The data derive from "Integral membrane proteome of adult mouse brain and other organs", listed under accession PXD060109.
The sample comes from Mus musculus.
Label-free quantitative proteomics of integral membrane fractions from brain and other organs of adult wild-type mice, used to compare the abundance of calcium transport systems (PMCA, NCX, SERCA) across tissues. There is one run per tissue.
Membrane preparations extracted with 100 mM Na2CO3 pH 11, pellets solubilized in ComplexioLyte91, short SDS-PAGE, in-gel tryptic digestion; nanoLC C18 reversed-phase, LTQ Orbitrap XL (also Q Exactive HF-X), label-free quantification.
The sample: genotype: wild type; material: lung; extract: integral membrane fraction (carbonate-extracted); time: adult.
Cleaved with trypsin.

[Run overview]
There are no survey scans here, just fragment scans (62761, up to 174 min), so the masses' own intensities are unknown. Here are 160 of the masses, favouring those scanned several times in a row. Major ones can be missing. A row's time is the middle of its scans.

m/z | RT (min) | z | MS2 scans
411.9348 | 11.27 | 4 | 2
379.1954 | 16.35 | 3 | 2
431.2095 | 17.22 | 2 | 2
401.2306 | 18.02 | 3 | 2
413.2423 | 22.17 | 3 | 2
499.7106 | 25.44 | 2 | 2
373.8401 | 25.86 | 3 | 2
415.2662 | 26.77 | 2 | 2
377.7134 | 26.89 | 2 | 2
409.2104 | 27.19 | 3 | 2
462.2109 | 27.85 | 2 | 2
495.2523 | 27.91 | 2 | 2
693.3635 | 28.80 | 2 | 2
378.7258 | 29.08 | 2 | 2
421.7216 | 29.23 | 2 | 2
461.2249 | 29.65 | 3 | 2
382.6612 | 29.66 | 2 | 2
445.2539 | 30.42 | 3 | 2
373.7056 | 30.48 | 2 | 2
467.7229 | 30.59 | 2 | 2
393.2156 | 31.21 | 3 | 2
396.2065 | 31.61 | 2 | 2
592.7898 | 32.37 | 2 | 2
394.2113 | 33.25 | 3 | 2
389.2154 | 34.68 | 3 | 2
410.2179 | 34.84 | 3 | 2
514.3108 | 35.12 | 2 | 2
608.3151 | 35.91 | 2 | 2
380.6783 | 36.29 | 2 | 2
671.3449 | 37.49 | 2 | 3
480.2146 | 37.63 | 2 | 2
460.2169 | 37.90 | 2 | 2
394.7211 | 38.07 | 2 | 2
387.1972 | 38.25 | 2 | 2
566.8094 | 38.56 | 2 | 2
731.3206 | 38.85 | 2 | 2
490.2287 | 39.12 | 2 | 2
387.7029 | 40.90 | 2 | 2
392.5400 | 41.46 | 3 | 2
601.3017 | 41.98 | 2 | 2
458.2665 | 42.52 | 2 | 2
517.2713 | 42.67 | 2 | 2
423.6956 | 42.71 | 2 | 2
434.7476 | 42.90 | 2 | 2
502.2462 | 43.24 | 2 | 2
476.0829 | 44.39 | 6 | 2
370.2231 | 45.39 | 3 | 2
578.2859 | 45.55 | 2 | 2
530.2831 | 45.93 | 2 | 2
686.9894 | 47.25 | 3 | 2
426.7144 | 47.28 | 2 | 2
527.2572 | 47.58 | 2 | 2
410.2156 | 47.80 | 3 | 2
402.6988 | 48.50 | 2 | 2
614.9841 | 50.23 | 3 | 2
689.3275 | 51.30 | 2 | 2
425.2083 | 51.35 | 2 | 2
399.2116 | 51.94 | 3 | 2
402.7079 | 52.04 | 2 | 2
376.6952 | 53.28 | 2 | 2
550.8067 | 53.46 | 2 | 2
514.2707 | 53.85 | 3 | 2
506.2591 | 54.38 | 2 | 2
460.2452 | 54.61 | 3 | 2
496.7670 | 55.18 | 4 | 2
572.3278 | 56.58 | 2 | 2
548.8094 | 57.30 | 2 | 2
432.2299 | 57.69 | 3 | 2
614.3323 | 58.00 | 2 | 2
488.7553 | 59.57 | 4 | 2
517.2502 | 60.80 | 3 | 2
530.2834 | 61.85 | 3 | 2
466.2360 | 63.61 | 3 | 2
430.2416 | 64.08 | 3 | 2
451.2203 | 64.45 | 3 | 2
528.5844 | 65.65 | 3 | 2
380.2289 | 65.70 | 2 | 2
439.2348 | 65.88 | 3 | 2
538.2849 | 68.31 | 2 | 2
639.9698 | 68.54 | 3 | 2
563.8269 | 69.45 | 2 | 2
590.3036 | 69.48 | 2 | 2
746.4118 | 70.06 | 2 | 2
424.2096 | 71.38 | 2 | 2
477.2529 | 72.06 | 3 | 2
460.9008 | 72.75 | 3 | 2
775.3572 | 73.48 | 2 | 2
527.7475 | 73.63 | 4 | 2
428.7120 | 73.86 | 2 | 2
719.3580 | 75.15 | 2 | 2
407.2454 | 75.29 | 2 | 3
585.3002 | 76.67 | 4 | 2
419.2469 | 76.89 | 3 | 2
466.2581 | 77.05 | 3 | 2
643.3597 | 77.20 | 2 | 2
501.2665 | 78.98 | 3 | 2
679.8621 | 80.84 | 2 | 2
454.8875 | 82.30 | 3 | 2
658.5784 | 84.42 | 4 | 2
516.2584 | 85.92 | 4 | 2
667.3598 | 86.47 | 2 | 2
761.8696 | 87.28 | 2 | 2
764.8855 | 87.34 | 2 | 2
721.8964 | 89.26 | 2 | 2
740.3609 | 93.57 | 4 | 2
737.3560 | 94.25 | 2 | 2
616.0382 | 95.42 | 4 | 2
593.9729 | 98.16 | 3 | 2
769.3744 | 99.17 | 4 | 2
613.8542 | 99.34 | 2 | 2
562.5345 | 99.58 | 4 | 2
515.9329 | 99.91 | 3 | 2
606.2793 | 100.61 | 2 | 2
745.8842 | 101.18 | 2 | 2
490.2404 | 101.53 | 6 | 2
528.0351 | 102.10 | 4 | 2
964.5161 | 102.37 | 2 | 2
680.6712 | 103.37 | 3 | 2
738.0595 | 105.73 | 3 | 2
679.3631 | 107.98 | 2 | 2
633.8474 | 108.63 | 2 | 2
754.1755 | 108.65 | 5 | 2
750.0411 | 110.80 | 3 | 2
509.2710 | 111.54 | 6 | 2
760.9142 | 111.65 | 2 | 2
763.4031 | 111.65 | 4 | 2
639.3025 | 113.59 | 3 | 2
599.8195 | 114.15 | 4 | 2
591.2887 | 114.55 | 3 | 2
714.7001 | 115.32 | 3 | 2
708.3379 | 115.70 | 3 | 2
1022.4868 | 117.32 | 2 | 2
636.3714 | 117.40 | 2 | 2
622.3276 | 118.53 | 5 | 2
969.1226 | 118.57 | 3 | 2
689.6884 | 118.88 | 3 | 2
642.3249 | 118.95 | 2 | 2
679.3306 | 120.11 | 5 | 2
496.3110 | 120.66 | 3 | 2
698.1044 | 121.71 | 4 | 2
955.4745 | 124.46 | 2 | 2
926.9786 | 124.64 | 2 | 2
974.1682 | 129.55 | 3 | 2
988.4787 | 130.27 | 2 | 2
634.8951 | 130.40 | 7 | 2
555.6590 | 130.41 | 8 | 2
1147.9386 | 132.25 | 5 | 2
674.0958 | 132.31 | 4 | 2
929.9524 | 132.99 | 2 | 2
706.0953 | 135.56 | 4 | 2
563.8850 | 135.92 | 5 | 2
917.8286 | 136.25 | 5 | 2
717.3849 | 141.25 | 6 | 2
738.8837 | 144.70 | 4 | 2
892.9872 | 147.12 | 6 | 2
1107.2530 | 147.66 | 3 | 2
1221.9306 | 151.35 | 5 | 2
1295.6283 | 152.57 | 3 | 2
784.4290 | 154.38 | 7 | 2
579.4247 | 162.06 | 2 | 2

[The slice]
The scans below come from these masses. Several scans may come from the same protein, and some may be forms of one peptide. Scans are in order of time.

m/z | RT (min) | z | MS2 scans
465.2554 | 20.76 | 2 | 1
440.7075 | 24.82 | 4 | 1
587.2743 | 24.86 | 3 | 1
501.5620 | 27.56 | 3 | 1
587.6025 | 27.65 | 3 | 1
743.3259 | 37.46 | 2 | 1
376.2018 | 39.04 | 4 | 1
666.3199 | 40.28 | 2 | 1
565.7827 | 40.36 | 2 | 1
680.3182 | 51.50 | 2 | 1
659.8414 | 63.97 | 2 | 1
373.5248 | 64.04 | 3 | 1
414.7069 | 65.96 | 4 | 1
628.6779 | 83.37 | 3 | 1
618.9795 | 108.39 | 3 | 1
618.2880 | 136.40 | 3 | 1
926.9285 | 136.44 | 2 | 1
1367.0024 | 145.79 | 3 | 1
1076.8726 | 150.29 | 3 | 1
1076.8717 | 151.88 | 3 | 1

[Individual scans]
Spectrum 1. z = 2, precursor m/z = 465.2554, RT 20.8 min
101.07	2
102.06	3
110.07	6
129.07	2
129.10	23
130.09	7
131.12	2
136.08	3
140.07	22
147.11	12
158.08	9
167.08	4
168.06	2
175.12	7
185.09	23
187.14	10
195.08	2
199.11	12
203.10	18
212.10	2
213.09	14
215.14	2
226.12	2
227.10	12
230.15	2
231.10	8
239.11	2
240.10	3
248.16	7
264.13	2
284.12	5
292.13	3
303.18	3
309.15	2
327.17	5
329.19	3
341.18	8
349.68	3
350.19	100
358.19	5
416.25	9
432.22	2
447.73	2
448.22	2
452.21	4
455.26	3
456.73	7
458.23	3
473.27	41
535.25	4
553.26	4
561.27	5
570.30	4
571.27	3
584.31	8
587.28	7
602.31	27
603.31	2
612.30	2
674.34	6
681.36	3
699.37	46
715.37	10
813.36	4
Peak labels:
m/z 102.06: imm E
m/z 175.12: y1
m/z 187.14: a2
m/z 215.14: b2
m/z 329.19: y3
m/z 349.68: y6-NH3^2
m/z 358.19: y6^2
m/z 458.23: y4
m/z 587.28: y5
m/z 715.37: y6
Potential peptides:
1. TLKEEGPR (prob. 0.90)
Protein: Solute carrier family 35 (UDP-N-acetylglucosamine (UDP-GlcNAc) transporter), member 3 (Slc35a3, E9Q3V2)

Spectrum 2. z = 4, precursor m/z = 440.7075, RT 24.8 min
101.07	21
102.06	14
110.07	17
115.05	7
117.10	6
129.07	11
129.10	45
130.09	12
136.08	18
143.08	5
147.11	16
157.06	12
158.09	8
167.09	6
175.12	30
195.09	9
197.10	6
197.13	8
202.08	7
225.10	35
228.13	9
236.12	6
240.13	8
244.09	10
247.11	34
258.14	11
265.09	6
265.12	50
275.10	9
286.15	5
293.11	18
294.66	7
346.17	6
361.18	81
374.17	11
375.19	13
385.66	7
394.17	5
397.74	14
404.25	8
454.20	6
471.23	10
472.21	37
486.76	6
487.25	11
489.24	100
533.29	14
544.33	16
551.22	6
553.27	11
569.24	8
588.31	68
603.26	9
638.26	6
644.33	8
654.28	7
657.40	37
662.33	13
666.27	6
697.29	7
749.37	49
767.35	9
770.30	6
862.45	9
Peak labels:
m/z 101.07: imm Q
m/z 102.06: imm E
m/z 110.07: imm H
m/z 129.10: y1-H2O
m/z 130.09: y1-NH3
m/z 147.11: y1
m/z 202.08: b2
m/z 258.14: y2-H2O
m/z 375.19: y6^2
m/z 385.66: b8^2
m/z 404.25: y3
m/z 486.76: y8-H2O^2
m/z 487.25: y8-NH3^2
m/z 533.29: y4
m/z 553.27: y9^2
m/z 638.26: b7-NH3
m/z 644.33: y5-H2O
m/z 662.33: y5
m/z 749.37: y6
m/z 770.30: b8
m/z 862.45: y7
Potential peptides:
1. SNGHTSADQLSEEKEK (prob. 0.99)
Protein: Ras-related protein Rab-27A (Rab27a, Q9ERI2)

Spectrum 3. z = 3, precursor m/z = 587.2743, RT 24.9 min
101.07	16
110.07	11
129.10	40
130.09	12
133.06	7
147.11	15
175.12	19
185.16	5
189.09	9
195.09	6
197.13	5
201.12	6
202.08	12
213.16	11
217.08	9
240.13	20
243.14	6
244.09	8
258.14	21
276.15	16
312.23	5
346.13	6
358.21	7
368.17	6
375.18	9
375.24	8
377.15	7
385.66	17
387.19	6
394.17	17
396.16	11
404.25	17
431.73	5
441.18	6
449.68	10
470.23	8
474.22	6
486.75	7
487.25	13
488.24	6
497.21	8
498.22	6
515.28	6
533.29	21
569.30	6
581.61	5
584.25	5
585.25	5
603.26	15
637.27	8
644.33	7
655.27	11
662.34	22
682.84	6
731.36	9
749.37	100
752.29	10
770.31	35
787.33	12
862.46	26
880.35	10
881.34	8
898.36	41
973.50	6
The same neutral mass as scan 2, at another charge and at about the same time. Recurring here: scan 2's b8, b8^2, y1, y3, y4, y5, y6 and y7.
Peak labels:
m/z 101.07: imm Q
m/z 110.07: imm H
m/z 129.10: y1-H2O
m/z 130.09: y1-NH3
m/z 147.11: y1
m/z 189.09: internal TS
m/z 195.09: internal GH
m/z 201.12: internal LS
m/z 202.08: b2
m/z 217.08: internal SE
m/z 244.09: internal DQ
m/z 258.14: y2-H2O
m/z 276.15: y2
m/z 346.13: internal SEE
m/z 368.17: a4
m/z 377.15: b8-NH3^2
m/z 385.66: b8^2
m/z 387.19: internal EEK
m/z 396.16: b4
m/z 404.25: y3
m/z 431.73: y7^2
m/z 449.68: b9^2
m/z 474.22: internal SEEK
m/z 486.75: y8-H2O^2
m/z 487.25: y8-NH3^2
m/z 497.21: b5
m/z 515.28: y4-H2O
m/z 533.29: y4
m/z 584.25: b6
m/z 637.27: b7-H2O
m/z 644.33: y5-H2O
m/z 655.27: b7
m/z 662.34: y5
m/z 682.84: y12^2
m/z 731.36: y6-H2O
m/z 749.37: y6
m/z 752.29: b8-H2O
m/z 770.31: b8
m/z 862.46: y7
m/z 880.35: b9-H2O
m/z 881.34: b9-NH3
m/z 898.36: b9
Potential peptides:
1. SNGHTSADQLSEEKEK (prob. 0.99)
Protein: Ras-related protein Rab-27A (Rab27a, Q9ERI2)

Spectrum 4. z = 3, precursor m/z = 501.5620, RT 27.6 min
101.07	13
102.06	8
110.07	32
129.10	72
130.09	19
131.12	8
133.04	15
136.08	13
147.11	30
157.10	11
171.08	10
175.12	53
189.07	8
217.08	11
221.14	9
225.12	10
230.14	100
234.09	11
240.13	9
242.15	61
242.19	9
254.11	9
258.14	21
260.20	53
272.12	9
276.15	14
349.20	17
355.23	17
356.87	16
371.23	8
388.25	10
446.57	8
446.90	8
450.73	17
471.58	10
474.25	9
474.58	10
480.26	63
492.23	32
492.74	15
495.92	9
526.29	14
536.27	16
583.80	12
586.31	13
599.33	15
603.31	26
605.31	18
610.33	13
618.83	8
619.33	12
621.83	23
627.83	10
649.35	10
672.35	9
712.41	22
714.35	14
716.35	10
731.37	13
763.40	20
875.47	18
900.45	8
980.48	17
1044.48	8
Compared with scan 2, the neutral mass is about 257.14 Da lighter. Shared peaks include scan 2's y1. Shifted by that mass: scan 2's y4 to 276.15 (y2 here), y6 to 492.23 (y4 here), y7 to 605.31 (y5 here).
Peak labels:
m/z 101.07: imm Q
m/z 102.06: imm E
m/z 110.07: imm H
m/z 129.10: y1-H2O
m/z 130.09: y1-NH3
m/z 147.11: y1
m/z 258.14: y2-H2O
m/z 276.15: y2
m/z 492.23: y4
m/z 605.31: y5
m/z 716.35: y6-NH3
Potential peptides:
1. SNGHTSADQLSEEK (prob. 0.90)
Protein: Ras-related protein Rab-27A (Rab27a, Q9ERI2)
Likely co-fragmented peptide: C[+57.0215]TAGTLHNLSHHR (3+), giving y1 175.12, y4 536.27, y5 649.35, y6 763.40, y7 900.45

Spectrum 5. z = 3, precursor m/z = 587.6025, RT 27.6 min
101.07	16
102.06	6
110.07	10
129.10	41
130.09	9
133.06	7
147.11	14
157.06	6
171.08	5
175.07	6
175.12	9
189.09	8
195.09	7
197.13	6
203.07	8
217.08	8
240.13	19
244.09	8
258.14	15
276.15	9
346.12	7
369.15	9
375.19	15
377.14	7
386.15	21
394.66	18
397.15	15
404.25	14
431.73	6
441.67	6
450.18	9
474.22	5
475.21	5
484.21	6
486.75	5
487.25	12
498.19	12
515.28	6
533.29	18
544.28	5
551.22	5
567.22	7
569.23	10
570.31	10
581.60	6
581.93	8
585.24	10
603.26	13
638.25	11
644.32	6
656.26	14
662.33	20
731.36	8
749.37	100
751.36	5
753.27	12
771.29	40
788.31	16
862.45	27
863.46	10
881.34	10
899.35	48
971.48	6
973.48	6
Compared with scan 3, the neutral mass is about 0.98 Da heavier. The peaks in common include scan 3's y1, y2, y3, y4, y5, y6, y7 and y7^2. Shifted by that mass: that scan's b2 to 203.07, b4 to 397.15, b5 to 498.19, b7 to 656.26, b8 to 771.29.
Peak labels:
m/z 101.07: imm Q
m/z 102.06: imm E
m/z 110.07: imm H
m/z 129.10: y1-H2O
m/z 130.09: y1-NH3
m/z 147.11: y1
m/z 171.08: internal TS-H2O
m/z 175.07: a2
m/z 189.09: internal TS
m/z 195.09: internal GH
m/z 203.07: b2
m/z 217.08: internal SE
m/z 244.09: internal DQ
m/z 258.14: y2-H2O
m/z 276.15: y2
m/z 346.12: internal SEE
m/z 375.19: y6^2
m/z 377.14: b8-H2O^2
m/z 386.15: b8^2
m/z 397.15: b4
m/z 404.25: y3
m/z 431.73: y7^2
m/z 441.67: b9-NH3^2
m/z 450.18: b9^2
m/z 474.22: internal SEEK
m/z 486.75: y8-H2O^2
m/z 487.25: y8-NH3^2
m/z 498.19: b5
m/z 515.28: y4-H2O
m/z 533.29: y4
m/z 567.22: b6-H2O
m/z 581.60: precursor-H2O^3
m/z 581.93: precursor-NH3^3
m/z 638.25: b7-H2O
m/z 644.32: y5-H2O
m/z 656.26: b7
m/z 662.33: y5
m/z 731.36: y6-H2O
m/z 749.37: y6
m/z 751.36: y13^2
m/z 753.27: b8-H2O
m/z 771.29: b8
m/z 862.45: y7
m/z 881.34: b9-H2O
m/z 899.35: b9
m/z 973.48: y8-NH3
Potential peptides:
1. SN[+0.9840]GHTSADQLSEEKEK (prob. 0.95)
Protein: Ras-related protein Rab-27A (Rab27a, Q9ERI2)

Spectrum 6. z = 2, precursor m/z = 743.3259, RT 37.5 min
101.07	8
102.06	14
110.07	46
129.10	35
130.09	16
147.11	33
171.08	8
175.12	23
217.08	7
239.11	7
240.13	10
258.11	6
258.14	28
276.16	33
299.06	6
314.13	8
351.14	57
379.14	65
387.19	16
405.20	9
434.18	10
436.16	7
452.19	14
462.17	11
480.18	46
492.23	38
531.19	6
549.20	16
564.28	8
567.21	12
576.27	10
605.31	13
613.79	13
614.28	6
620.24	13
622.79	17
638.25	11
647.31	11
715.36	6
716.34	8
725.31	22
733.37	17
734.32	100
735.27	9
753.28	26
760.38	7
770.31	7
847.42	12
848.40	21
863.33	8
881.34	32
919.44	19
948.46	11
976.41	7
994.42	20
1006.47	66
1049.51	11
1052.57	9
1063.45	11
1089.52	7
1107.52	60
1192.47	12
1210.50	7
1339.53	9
Compared with scan 4, this peptide measures about 17.03 Da lighter. Shared peaks include that scan's y1, y2, y4 and y5.
Peak labels:
m/z 101.07: imm Q
m/z 102.06: imm E
m/z 110.07: imm H
m/z 129.10: y1-H2O
m/z 130.09: y1-NH3
m/z 147.11: y1
m/z 217.08: internal SE
m/z 239.11: internal HT
m/z 258.14: y2-H2O
m/z 276.16: y2
m/z 351.14: a4
m/z 379.14: b4
m/z 387.19: y3-H2O
m/z 405.20: y3
m/z 452.19: a5
m/z 462.17: b5-H2O
m/z 480.18: b5
m/z 492.23: y4
m/z 549.20: b6-H2O
m/z 567.21: b6
m/z 605.31: y5
m/z 613.79: y11-H2O^2
m/z 614.28: y11-NH3^2
m/z 620.24: b7-H2O
m/z 622.79: y11^2
m/z 638.25: b7
m/z 715.36: y6-H2O
m/z 716.34: y6-NH3
m/z 733.37: y6
m/z 734.32: precursor-H2O^2
m/z 735.27: b8-H2O
m/z 753.28: b8
m/z 848.40: y7
m/z 863.33: b9-H2O
m/z 881.34: b9
m/z 919.44: y8
m/z 976.41: b10-H2O
m/z 994.42: b10
m/z 1006.47: y9
m/z 1063.45: b11-H2O
m/z 1089.52: y10-H2O
m/z 1107.52: y10
m/z 1192.47: b12-H2O
m/z 1210.50: b12
m/z 1339.53: b13
Potential peptides:
1. SN[-17.0265]GHTSADQLSEEK (prob. 0.70)
2. anything else (prob. 0.30)
Protein: Ras-related protein Rab-27A (Rab27a, Q9ERI2), if the peptide is right

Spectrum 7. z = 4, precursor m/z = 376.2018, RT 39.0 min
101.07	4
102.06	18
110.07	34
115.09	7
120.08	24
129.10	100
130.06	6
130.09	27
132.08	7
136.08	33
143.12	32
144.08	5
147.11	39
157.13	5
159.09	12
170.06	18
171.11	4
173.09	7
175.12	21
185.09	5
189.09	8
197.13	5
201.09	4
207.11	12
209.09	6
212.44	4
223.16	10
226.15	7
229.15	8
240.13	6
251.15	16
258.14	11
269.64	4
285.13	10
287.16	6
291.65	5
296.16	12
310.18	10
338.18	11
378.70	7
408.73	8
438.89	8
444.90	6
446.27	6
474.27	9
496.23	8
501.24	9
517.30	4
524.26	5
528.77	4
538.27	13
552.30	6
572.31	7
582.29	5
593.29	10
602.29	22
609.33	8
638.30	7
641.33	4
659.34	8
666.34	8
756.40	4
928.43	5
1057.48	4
Peak labels:
m/z 102.06: imm E
m/z 129.10: y1-H2O
m/z 130.09: y1-NH3
m/z 143.12: a2
m/z 147.11: y1
m/z 171.11: b2
m/z 258.14: y2-H2O
m/z 408.73: y7^2
m/z 528.77: y9-H2O^2
m/z 593.29: y10-H2O^2
m/z 602.29: y10^2
m/z 666.34: y11^2
Potential peptides:
1. AVKEEEARELAEK (prob. 0.90)
Protein: Ras-related protein Rab-27A (Rab27a, Q9ERI2)

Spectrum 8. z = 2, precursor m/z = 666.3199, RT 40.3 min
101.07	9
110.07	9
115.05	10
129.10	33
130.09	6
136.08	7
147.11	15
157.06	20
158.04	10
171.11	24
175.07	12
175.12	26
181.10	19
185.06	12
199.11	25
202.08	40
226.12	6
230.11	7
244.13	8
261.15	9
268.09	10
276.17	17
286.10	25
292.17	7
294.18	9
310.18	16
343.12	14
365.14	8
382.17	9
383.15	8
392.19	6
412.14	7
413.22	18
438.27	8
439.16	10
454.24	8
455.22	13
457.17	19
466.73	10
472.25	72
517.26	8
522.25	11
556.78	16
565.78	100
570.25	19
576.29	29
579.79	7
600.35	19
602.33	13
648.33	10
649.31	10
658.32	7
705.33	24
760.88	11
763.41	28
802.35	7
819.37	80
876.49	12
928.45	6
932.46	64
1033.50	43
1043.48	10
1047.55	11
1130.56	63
Peak labels:
m/z 110.07: imm H
m/z 136.08: imm Y
m/z 171.11: internal PT-CO
m/z 175.12: y1
m/z 181.10: internal PT-H2O
m/z 185.06: b2-NH3
m/z 199.11: internal PT
m/z 202.08: b2
m/z 276.17: y2
m/z 382.17: b4-H2O
m/z 383.15: b4-NH3
m/z 413.22: y3
m/z 466.73: y7^2
m/z 517.26: y8^2
m/z 556.78: y9-H2O^2
m/z 565.78: y9^2
m/z 576.29: y4
m/z 705.33: y5
m/z 802.35: y6-NH3
m/z 819.37: y6
m/z 932.46: y7
m/z 1033.50: y8
m/z 1130.56: y9
Potential peptides:
1. SNPTLNEYHTR (prob. 0.99)
Protein: Apolipoprotein A-I (Apoa1, Q00623)

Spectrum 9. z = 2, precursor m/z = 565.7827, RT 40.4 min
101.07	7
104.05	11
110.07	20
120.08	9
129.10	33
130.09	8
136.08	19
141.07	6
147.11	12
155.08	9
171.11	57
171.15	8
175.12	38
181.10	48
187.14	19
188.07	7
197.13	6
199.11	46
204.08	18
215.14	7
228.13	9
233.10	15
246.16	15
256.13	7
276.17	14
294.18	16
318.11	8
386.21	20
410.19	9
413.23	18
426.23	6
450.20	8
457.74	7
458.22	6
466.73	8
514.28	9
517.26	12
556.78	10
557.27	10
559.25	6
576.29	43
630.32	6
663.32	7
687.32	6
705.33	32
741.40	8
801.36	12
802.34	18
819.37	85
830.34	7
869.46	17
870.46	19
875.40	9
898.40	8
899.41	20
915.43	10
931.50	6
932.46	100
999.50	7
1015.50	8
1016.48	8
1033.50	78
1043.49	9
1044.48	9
Against scan 8, this peptide measures about 201.07 Da lighter. Shared peaks include that scan's y3, y4, y5, y6, y7, y7^2, y8 and y8^2.
Peak labels:
m/z 110.07: imm H
m/z 136.08: imm Y
m/z 171.11: a2
m/z 175.12: y1
m/z 181.10: b2-H2O
m/z 187.14: internal TL-CO
m/z 197.13: internal TL-H2O
m/z 199.11: b2
m/z 215.14: internal TL
m/z 228.13: internal LN
m/z 276.17: y2
m/z 294.18: b3-H2O
m/z 410.19: y6^2
m/z 413.23: y3
m/z 426.23: b4
m/z 458.22: y7-NH3^2
m/z 466.73: y7^2
m/z 517.26: y8^2
m/z 556.78: precursor-H2O^2
m/z 557.27: precursor-NH3^2
m/z 576.29: y4
m/z 687.32: y5-H2O
m/z 705.33: y5
m/z 801.36: y6-H2O
m/z 802.34: y6-NH3
m/z 819.37: y6
m/z 915.43: y7-NH3
m/z 932.46: y7
m/z 1015.50: y8-H2O
m/z 1016.48: y8-NH3
m/z 1033.50: y8
Potential peptides:
1. PTLNEYHTR (prob. 0.99)
Protein: Apolipoprotein A-I (Apoa1, Q00623)

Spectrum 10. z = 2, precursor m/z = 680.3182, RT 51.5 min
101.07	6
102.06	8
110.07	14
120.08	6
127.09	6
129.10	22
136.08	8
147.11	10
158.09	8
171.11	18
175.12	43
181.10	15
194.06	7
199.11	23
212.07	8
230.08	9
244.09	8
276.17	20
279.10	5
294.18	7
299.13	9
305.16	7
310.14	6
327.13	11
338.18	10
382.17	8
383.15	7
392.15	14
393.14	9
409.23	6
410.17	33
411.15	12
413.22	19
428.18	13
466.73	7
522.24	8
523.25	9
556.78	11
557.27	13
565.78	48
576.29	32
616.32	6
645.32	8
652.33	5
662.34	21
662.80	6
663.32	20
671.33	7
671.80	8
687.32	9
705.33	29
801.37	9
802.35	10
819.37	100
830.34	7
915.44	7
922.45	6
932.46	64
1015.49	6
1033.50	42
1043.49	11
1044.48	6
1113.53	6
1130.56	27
Compared with scan 8, this peptide measures about 28.00 Da heavier. The peaks in common include scan 8's y4, y5, y6, y7, y7^2, y8, y9 and y9^2. Moved by the same mass: that scan's b2 to 230.08.
Peak labels:
m/z 102.06: imm E
m/z 110.07: imm H
m/z 136.08: imm Y
m/z 158.09: y1-NH3
m/z 171.11: internal PT-CO
m/z 175.12: y1
m/z 181.10: internal PT-H2O
m/z 199.11: internal PT
m/z 212.07: b2-H2O
m/z 230.08: b2
m/z 244.09: internal NE
m/z 276.17: y2
m/z 299.13: a3
m/z 327.13: b3
m/z 410.17: b4-H2O
m/z 411.15: b4-NH3
m/z 413.22: y3
m/z 428.18: b4
m/z 466.73: y7^2
m/z 523.25: b5-H2O
m/z 556.78: y9-H2O^2
m/z 557.27: y9-NH3^2
m/z 565.78: y9^2
m/z 576.29: y4
m/z 671.80: precursor-NH3^2
m/z 687.32: y5-H2O
m/z 705.33: y5
m/z 801.37: y6-H2O
m/z 802.35: y6-NH3
m/z 819.37: y6
m/z 932.46: y7
m/z 1015.49: y8-H2O
m/z 1033.50: y8
m/z 1113.53: y9-NH3
m/z 1130.56: y9
Potential peptides:
1. [+27.9949]-SNPTLNEYHTR (prob. 0.90)
Protein: Apolipoprotein A-I (Apoa1, Q00623)

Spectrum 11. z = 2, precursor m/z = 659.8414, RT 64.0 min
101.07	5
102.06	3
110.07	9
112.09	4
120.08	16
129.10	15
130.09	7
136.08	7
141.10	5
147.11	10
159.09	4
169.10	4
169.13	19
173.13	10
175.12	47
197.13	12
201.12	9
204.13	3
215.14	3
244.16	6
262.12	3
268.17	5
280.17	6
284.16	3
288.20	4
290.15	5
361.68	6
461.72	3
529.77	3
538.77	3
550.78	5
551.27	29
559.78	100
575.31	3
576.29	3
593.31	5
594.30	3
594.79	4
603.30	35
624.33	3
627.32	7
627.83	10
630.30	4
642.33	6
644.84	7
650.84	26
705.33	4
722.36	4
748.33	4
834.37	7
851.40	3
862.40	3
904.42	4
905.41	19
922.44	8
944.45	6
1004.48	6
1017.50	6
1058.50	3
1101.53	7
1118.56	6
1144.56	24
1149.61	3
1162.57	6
Peak labels:
m/z 102.06: imm E
m/z 112.09: imm R-NH3
m/z 120.08: imm F
m/z 169.13: internal PV-CO
m/z 173.13: a2
m/z 175.12: y1
m/z 197.13: internal PV
m/z 201.12: b2
m/z 268.17: internal PVA
m/z 280.17: b3-H2O
m/z 284.16: internal SPV
m/z 290.15: y2
m/z 361.68: y5^2
m/z 461.72: y7^2
m/z 550.78: y9-H2O^2
m/z 551.27: y9-NH3^2
m/z 559.78: y9^2
m/z 575.31: y4-H2O
m/z 576.29: y4-NH3
m/z 593.31: y4
m/z 594.30: y10-H2O^2
m/z 594.79: y10-NH3^2
m/z 603.30: y10^2
m/z 650.84: precursor-H2O^2
m/z 705.33: y5-NH3
m/z 722.36: y5
m/z 834.37: y6-NH3
m/z 851.40: y6
m/z 904.42: y7-H2O
m/z 905.41: y7-NH3
m/z 922.44: y7
m/z 1004.48: y8-NH3
m/z 1101.53: y9-NH3
m/z 1118.56: y9
m/z 1144.56: b10
Potential peptides:
1. LSPVAEEFRDR (prob. 0.99)
Protein: Apolipoprotein A-I (Apoa1, Q00623)

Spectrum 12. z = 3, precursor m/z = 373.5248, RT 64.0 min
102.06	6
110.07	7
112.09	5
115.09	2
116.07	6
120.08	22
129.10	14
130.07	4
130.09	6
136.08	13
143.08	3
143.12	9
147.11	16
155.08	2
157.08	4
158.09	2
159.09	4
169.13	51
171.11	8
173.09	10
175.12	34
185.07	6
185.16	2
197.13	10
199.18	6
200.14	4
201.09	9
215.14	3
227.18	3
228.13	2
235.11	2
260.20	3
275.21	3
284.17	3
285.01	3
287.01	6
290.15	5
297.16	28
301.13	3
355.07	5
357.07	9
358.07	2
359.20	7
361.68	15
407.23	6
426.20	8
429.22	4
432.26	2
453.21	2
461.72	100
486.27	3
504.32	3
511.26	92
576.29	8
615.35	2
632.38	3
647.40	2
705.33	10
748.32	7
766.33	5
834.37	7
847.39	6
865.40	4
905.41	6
Relative to scan 11, the neutral mass is about 200.12 Da lighter. Shared peaks include scan 11's y1, y2, y5^2 and y7^2.
Peak labels:
m/z 102.06: imm E
m/z 112.09: imm R-NH3
m/z 120.08: imm F
m/z 143.12: internal VA-CO
m/z 158.09: y1-NH3
m/z 169.13: a2
m/z 171.11: internal VA
m/z 173.09: internal AE-CO
m/z 175.12: y1
m/z 197.13: b2
m/z 201.09: internal AE
m/z 290.15: y2
m/z 297.16: y4^2
m/z 361.68: y5^2
m/z 426.20: y6^2
m/z 429.22: y3-NH3
m/z 453.21: y7-NH3^2
m/z 461.72: y7^2
m/z 511.26: y8^2
m/z 576.29: y4-NH3
m/z 705.33: y5-NH3
m/z 834.37: y6-NH3
m/z 905.41: y7-NH3
Potential peptides:
1. PVAEEFRDR (prob. 0.99)
Protein: Apolipoprotein A-I (Apoa1, Q00623)

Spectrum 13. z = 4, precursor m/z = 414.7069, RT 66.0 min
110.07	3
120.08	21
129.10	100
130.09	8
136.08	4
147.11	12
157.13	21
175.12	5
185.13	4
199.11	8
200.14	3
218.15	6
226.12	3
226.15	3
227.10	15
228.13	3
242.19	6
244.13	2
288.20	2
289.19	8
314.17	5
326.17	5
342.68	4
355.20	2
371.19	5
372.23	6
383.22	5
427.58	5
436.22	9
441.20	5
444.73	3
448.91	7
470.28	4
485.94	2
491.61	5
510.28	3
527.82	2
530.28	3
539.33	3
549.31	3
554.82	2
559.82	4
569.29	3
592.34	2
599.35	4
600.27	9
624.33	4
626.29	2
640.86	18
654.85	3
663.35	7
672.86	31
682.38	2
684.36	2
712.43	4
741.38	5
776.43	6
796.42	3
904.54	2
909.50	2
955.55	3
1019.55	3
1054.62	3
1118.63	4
Peak labels:
m/z 110.07: imm H
m/z 120.08: imm F
m/z 175.12: y1
m/z 314.17: y5^2
m/z 342.68: y6^2
m/z 371.19: y7^2
m/z 383.22: y3
m/z 436.22: y8-NH3^2
m/z 444.73: y8^2
m/z 530.28: y4
m/z 600.27: b6
m/z 684.36: y6
m/z 741.38: y7
Potential peptides:
1. GGVRDDPAFGGPFHAR (prob. 0.99)
Protein: Mitochondrial outer membrane protein SLC25A46 (Slc25a46, Q9CQS4)
Likely co-fragmented peptide: ALKPEVDKLNIM[+15.9949]AAK (4+), giving y1 147.11, b2 185.13, y2 218.15, y3 289.19, y5 549.31, y6 663.35, y7 776.43, y9 1019.55, y10 1118.63

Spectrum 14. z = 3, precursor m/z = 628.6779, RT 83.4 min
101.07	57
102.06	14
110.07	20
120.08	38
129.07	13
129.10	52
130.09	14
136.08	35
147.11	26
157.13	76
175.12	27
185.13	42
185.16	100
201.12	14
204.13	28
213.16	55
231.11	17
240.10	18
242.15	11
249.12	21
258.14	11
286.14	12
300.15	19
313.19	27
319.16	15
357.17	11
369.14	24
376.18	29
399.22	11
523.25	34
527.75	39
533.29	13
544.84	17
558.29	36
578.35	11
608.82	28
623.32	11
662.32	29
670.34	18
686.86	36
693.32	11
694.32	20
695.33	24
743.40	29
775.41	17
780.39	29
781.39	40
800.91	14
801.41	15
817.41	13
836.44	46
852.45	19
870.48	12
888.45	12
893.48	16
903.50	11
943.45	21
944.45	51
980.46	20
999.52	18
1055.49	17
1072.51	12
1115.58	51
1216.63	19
Peak labels:
m/z 101.07: imm Q
m/z 175.12: y1
m/z 185.16: a2
m/z 213.16: b2
m/z 258.14: internal GVT
m/z 286.14: internal DLG
m/z 300.15: internal LAD
m/z 357.17: internal ADLG
m/z 399.22: b4
m/z 558.29: y10^2
m/z 608.82: y11^2
m/z 662.32: y6
m/z 686.86: y13^2
m/z 743.40: y14^2
m/z 775.41: y7
m/z 800.91: y15^2
m/z 801.41: y15^2 M+1
m/z 836.44: y16^2
m/z 903.50: y8
m/z 1115.58: y10
m/z 1216.63: y11
Potential peptides:
1. VLADLGVTPDKITNSGQR (prob. 0.99)
Protein: Protein kinase C epsilon type (Prkce, P16054)

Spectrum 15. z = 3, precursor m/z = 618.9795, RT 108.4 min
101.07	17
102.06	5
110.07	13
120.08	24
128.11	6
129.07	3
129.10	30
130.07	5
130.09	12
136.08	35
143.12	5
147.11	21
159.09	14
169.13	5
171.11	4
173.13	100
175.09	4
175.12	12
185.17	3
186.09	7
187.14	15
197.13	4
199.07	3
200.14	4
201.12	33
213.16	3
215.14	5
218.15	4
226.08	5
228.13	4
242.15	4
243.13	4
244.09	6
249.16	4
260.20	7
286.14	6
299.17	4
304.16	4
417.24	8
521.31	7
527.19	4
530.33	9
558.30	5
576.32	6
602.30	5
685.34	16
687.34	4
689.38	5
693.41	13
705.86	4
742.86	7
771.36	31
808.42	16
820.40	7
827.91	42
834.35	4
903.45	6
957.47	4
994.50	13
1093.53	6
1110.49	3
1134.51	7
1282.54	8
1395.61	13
Peak labels:
m/z 102.06: imm E
m/z 120.08: imm F
m/z 129.10: y1-H2O
m/z 130.09: y1-NH3
m/z 136.08: imm Y
m/z 143.12: internal IG-CO
m/z 147.11: y1
m/z 171.11: internal IG
m/z 173.13: a2
m/z 185.17: internal VI-CO
m/z 200.14: internal NI-CO
m/z 201.12: b2
m/z 213.16: internal VI
m/z 228.13: internal NI
m/z 260.20: y2
m/z 286.14: internal IGD
m/z 521.31: y4
m/z 685.34: y11^2
m/z 742.86: y12^2
m/z 771.36: y13^2
m/z 827.91: y14^2
m/z 1093.53: y9
Potential peptides:
1. TVIGDYLGERDDFNIK (prob. 0.99)
Protein: Cytohesin-3 (Cyth3, O08967)

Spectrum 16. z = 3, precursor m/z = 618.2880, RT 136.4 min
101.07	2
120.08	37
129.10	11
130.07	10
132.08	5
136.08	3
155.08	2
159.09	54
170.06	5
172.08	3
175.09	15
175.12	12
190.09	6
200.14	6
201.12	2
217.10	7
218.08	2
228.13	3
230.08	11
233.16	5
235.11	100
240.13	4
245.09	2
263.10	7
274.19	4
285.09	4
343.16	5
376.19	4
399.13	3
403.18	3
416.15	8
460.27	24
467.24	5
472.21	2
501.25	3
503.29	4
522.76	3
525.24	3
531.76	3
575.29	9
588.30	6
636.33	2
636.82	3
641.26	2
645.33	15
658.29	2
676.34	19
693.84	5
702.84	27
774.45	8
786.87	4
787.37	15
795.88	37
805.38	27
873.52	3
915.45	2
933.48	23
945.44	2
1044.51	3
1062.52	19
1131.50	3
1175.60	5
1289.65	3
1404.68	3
Peak labels:
m/z 120.08: imm F
m/z 159.09: imm W
m/z 175.12: y1
m/z 200.14: internal NL-CO
m/z 228.13: internal NL
m/z 230.08: internal DN
m/z 235.11: a2
m/z 245.09: b2-H2O
m/z 263.10: b2
m/z 274.19: y2
m/z 343.16: internal DNL
m/z 416.15: internal WDN
m/z 460.27: y3
m/z 467.24: y7^2
m/z 472.21: internal DNLE
m/z 522.76: y8-H2O^2
m/z 531.76: y8^2
m/z 575.29: y4
m/z 588.30: y9^2
m/z 636.33: y10-H2O^2
m/z 636.82: y10-NH3^2
m/z 645.33: y10^2
m/z 676.34: y5
m/z 693.84: y11-H2O^2
m/z 702.84: y11^2
m/z 786.87: y12-H2O^2
m/z 787.37: y6-H2O
m/z 795.88: y12^2
m/z 805.38: y6
m/z 933.48: y7
m/z 1044.51: y8-H2O
m/z 1062.52: y8
m/z 1175.60: y9
m/z 1289.65: y10
m/z 1404.68: y11
Potential peptides:
1. DFWDNLEKETDWVR (prob. 0.99)
Protein: Apolipoprotein A-I (Apoa1, Q00623)
Likely co-fragmented peptide: LFDIFSQQVATVIQSR (3+), giving b3 376.19, y4 503.29, y7 774.45, y8 873.52

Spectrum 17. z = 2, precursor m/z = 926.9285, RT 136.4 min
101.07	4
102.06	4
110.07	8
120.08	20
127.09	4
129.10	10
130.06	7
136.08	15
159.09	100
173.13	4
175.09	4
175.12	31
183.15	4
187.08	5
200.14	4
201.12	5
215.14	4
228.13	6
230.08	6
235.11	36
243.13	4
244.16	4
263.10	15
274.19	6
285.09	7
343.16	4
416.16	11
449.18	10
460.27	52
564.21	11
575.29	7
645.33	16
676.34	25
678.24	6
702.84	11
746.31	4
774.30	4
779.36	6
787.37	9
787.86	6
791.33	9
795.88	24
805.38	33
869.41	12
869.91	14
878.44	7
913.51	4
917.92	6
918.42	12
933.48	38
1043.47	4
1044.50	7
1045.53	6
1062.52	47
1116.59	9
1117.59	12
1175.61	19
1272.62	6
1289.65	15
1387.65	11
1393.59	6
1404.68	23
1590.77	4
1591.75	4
The same neutral mass as scan 16, in a different charge state and at about the same time. Recurring here: scan 16's y7, y8, y9, y10, y10^2, y11, y11^2 and y12^2.
Peak labels:
m/z 102.06: imm E
m/z 120.08: imm F
m/z 159.09: imm W
m/z 175.12: y1
m/z 200.14: internal NL-CO
m/z 215.14: internal LE-CO
m/z 228.13: internal NL
m/z 230.08: internal DN
m/z 235.11: a2
m/z 243.13: internal LE
m/z 263.10: b2
m/z 274.19: y2
m/z 343.16: internal DNL
m/z 416.16: internal WDN
m/z 449.18: b3
m/z 460.27: y3
m/z 564.21: b4
m/z 575.29: y4
m/z 645.33: y10^2
m/z 676.34: y5
m/z 702.84: y11^2
m/z 774.30: b6-NH3
m/z 787.37: y6-H2O
m/z 791.33: b6
m/z 795.88: y12^2
m/z 805.38: y6
m/z 869.41: y13^2
m/z 869.91: y13^2 M+1
m/z 917.92: precursor-H2O^2
m/z 918.42: precursor-NH3^2
m/z 933.48: y7
m/z 1044.50: y8-H2O
m/z 1062.52: y8
m/z 1175.61: y9
m/z 1272.62: y10-NH3
m/z 1289.65: y10
m/z 1387.65: y11-NH3
m/z 1393.59: b11
m/z 1404.68: y11
Potential peptides:
1. DFWDNLEKETDWVR (prob. 0.99)
Protein: Apolipoprotein A-I (Apoa1, Q00623)

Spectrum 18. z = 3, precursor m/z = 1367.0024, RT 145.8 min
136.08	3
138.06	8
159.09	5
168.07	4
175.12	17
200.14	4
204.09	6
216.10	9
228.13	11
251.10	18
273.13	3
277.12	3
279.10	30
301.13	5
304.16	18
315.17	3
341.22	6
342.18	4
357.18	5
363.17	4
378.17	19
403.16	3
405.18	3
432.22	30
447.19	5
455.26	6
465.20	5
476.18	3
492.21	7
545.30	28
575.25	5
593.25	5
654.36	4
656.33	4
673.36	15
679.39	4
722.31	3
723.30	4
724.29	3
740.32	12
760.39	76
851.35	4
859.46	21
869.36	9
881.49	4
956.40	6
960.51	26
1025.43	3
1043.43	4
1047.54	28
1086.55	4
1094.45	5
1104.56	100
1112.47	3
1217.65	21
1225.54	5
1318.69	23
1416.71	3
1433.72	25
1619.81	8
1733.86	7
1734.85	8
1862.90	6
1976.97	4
Peak labels:
m/z 136.08: imm Y
m/z 159.09: imm W
m/z 175.12: y1
m/z 200.14: internal LN-CO
m/z 216.10: internal SQ
m/z 228.13: internal LN
m/z 251.10: a2
m/z 273.13: internal NW-CO
m/z 277.12: internal FE
m/z 279.10: b2
m/z 301.13: internal NW
m/z 304.16: y2
m/z 315.17: internal VSQ
m/z 341.22: internal LNL
m/z 342.18: internal NLN
m/z 357.18: internal LEN
m/z 363.17: internal SQF
m/z 378.17: b3
m/z 403.16: internal WDT
m/z 405.18: internal QFE
m/z 432.22: y3
m/z 447.19: b4-H2O
m/z 455.26: internal LNLN
m/z 465.20: b4
m/z 492.21: internal SQFE
m/z 545.30: y4
m/z 575.25: b5-H2O
m/z 593.25: b5
m/z 656.33: y5-NH3
m/z 673.36: y5
m/z 722.31: b6-H2O
m/z 723.30: b6-NH3
m/z 740.32: b6
m/z 760.39: y6
m/z 851.35: b7-H2O
m/z 859.46: y7
m/z 869.36: b7
m/z 956.40: b8
m/z 960.51: y8
m/z 1025.43: b9-H2O
m/z 1043.43: b9
m/z 1047.54: y9
m/z 1086.55: y10-H2O
m/z 1104.56: y10
m/z 1217.65: y11
m/z 1225.54: b11-H2O
m/z 1318.69: y12
m/z 1433.72: y13
m/z 1619.81: y14
m/z 1862.90: y16
Potential peptides:
1. DYVSQFESSSLGQQLNLNLLENWDTLGSTVSQLQER (prob. 0.99)
Protein: Apolipoprotein A-I (Apoa1, Q00623)

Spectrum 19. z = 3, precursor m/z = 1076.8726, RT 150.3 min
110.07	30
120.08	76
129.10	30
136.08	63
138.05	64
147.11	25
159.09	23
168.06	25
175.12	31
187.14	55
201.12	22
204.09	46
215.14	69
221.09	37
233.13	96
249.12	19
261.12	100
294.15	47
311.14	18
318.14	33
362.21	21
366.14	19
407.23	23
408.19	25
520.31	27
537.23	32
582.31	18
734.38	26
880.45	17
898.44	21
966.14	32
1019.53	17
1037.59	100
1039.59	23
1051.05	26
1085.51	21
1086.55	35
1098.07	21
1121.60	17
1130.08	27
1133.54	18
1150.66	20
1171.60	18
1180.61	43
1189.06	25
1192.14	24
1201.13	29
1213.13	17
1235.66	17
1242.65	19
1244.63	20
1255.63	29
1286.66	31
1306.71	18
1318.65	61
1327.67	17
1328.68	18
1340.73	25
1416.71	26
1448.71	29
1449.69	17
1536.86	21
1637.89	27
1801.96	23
Peak labels:
m/z 110.07: imm H
m/z 120.08: imm F
m/z 129.10: y1-H2O
m/z 136.08: imm Y
m/z 147.11: y1
m/z 221.09: b2
m/z 294.15: y2
m/z 407.23: y3
m/z 520.31: y4
m/z 1121.60: y9
m/z 1171.60: y22-NH3^2
m/z 1244.63: y23^2
Potential peptides:
1. YGIPYFETSAANGTNISHAIEMLLDLIM[+15.9949]K (prob. 0.90)
Protein: Ras-related protein Rab-27A (Rab27a, Q9ERI2)

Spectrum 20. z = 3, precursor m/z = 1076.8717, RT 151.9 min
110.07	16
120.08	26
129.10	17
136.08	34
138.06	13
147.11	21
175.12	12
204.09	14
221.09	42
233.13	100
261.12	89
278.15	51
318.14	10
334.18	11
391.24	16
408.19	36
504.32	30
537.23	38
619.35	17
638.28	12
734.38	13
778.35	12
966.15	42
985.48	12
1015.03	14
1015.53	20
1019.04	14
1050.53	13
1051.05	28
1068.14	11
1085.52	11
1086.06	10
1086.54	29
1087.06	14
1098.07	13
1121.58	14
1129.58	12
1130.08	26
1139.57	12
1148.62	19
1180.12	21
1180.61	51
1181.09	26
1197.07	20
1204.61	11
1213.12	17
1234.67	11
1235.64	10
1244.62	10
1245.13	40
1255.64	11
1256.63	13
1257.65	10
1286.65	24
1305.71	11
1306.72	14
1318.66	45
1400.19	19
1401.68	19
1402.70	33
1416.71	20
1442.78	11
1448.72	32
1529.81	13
The same precursor as scan 19, but 2 min later. A modification may sit on another residue here, which would move the fragments between the two sites. The peaks in common include scan 19's b2, y1, y9 and y23^2.
Peak labels:
m/z 110.07: imm H
m/z 120.08: imm F
m/z 129.10: y1-H2O
m/z 136.08: imm Y
m/z 147.11: y1
m/z 221.09: b2
m/z 261.12: y2-NH3
m/z 278.15: y2
m/z 334.18: b3
m/z 391.24: y3
m/z 408.19: internal PYF
m/z 504.32: y4
m/z 537.23: internal PYFE
m/z 619.35: y5
m/z 638.28: internal PYFET
m/z 1015.03: y18^2
m/z 1015.53: y18^2 M+1
m/z 1050.53: y19^2
m/z 1086.06: y20^2
m/z 1121.58: y9
m/z 1129.58: y21^2
m/z 1130.08: y21^2 M+1
m/z 1180.12: y22^2
m/z 1234.67: y10
m/z 1235.64: y23-H2O^2
m/z 1244.62: y23^2
m/z 1305.71: y11
m/z 1306.72: y11 M+1
m/z 1442.78: y12
m/z 1529.81: y13
Potential peptides:
1. YGIPYFETSAANGTNISHAIEM[+15.9949]LLDLIMK (prob. 0.99)
Protein: Ras-related protein Rab-27A (Rab27a, Q9ERI2)

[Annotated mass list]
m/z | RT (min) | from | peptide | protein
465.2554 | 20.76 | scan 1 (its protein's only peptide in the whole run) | TLKEEGPR | Slc35a3 (rests on one peptide)
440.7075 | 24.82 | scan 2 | SNGHTSADQLSEEKEK | Rab27a
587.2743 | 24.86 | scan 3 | SNGHTSADQLSEEKEK | Rab27a
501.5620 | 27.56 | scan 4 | SNGHTSADQLSEEK | Rab27a
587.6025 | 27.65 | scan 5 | SN[+0.9840]GHTSADQLSEEKEK | Rab27a
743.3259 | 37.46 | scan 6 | SN[-17.0265]GHTSADQLSEEK (uncertain) | Rab27a, if the peptide is right
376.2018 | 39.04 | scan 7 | AVKEEEARELAEK | Rab27a
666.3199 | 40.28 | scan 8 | SNPTLNEYHTR | Apoa1
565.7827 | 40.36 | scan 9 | PTLNEYHTR | Apoa1
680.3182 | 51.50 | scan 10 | [+27.9949]-SNPTLNEYHTR | Apoa1
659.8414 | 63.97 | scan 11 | LSPVAEEFRDR | Apoa1
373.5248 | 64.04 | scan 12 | PVAEEFRDR | Apoa1
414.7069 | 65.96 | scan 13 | GGVRDDPAFGGPFHAR | Slc25a46
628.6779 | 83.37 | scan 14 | VLADLGVTPDKITNSGQR | Prkce
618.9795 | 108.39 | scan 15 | TVIGDYLGERDDFNIK | Cyth3
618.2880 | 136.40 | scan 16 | DFWDNLEKETDWVR | Apoa1
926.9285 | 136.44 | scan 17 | DFWDNLEKETDWVR | Apoa1
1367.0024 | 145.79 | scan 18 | DYVSQFESSSLGQQLNLNLLENWDTLGSTVSQLQER | Apoa1
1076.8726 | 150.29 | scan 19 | YGIPYFETSAANGTNISHAIEMLLDLIM[+15.9949]K | Rab27a
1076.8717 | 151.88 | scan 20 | YGIPYFETSAANGTNISHAIEM[+15.9949]LLDLIMK | Rab27a

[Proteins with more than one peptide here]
- Scans 2, 3, 4, 5, 7, 19 and 20: 4 peptides of Ras-related protein Rab-27A (Rab27a, Q9ERI2). These scans cover residues 142-183 and 201-216 of its 221 residues. Scan 6 may belong here too.
- Scans 8, 9, 10, 11, 12, 16, 17 and 18: 6 peptides of Apolipoprotein A-I (Apoa1, Q00623). These scans cover residues 51-86, 93-106, 164-174 and 206-216 of its 264 residues.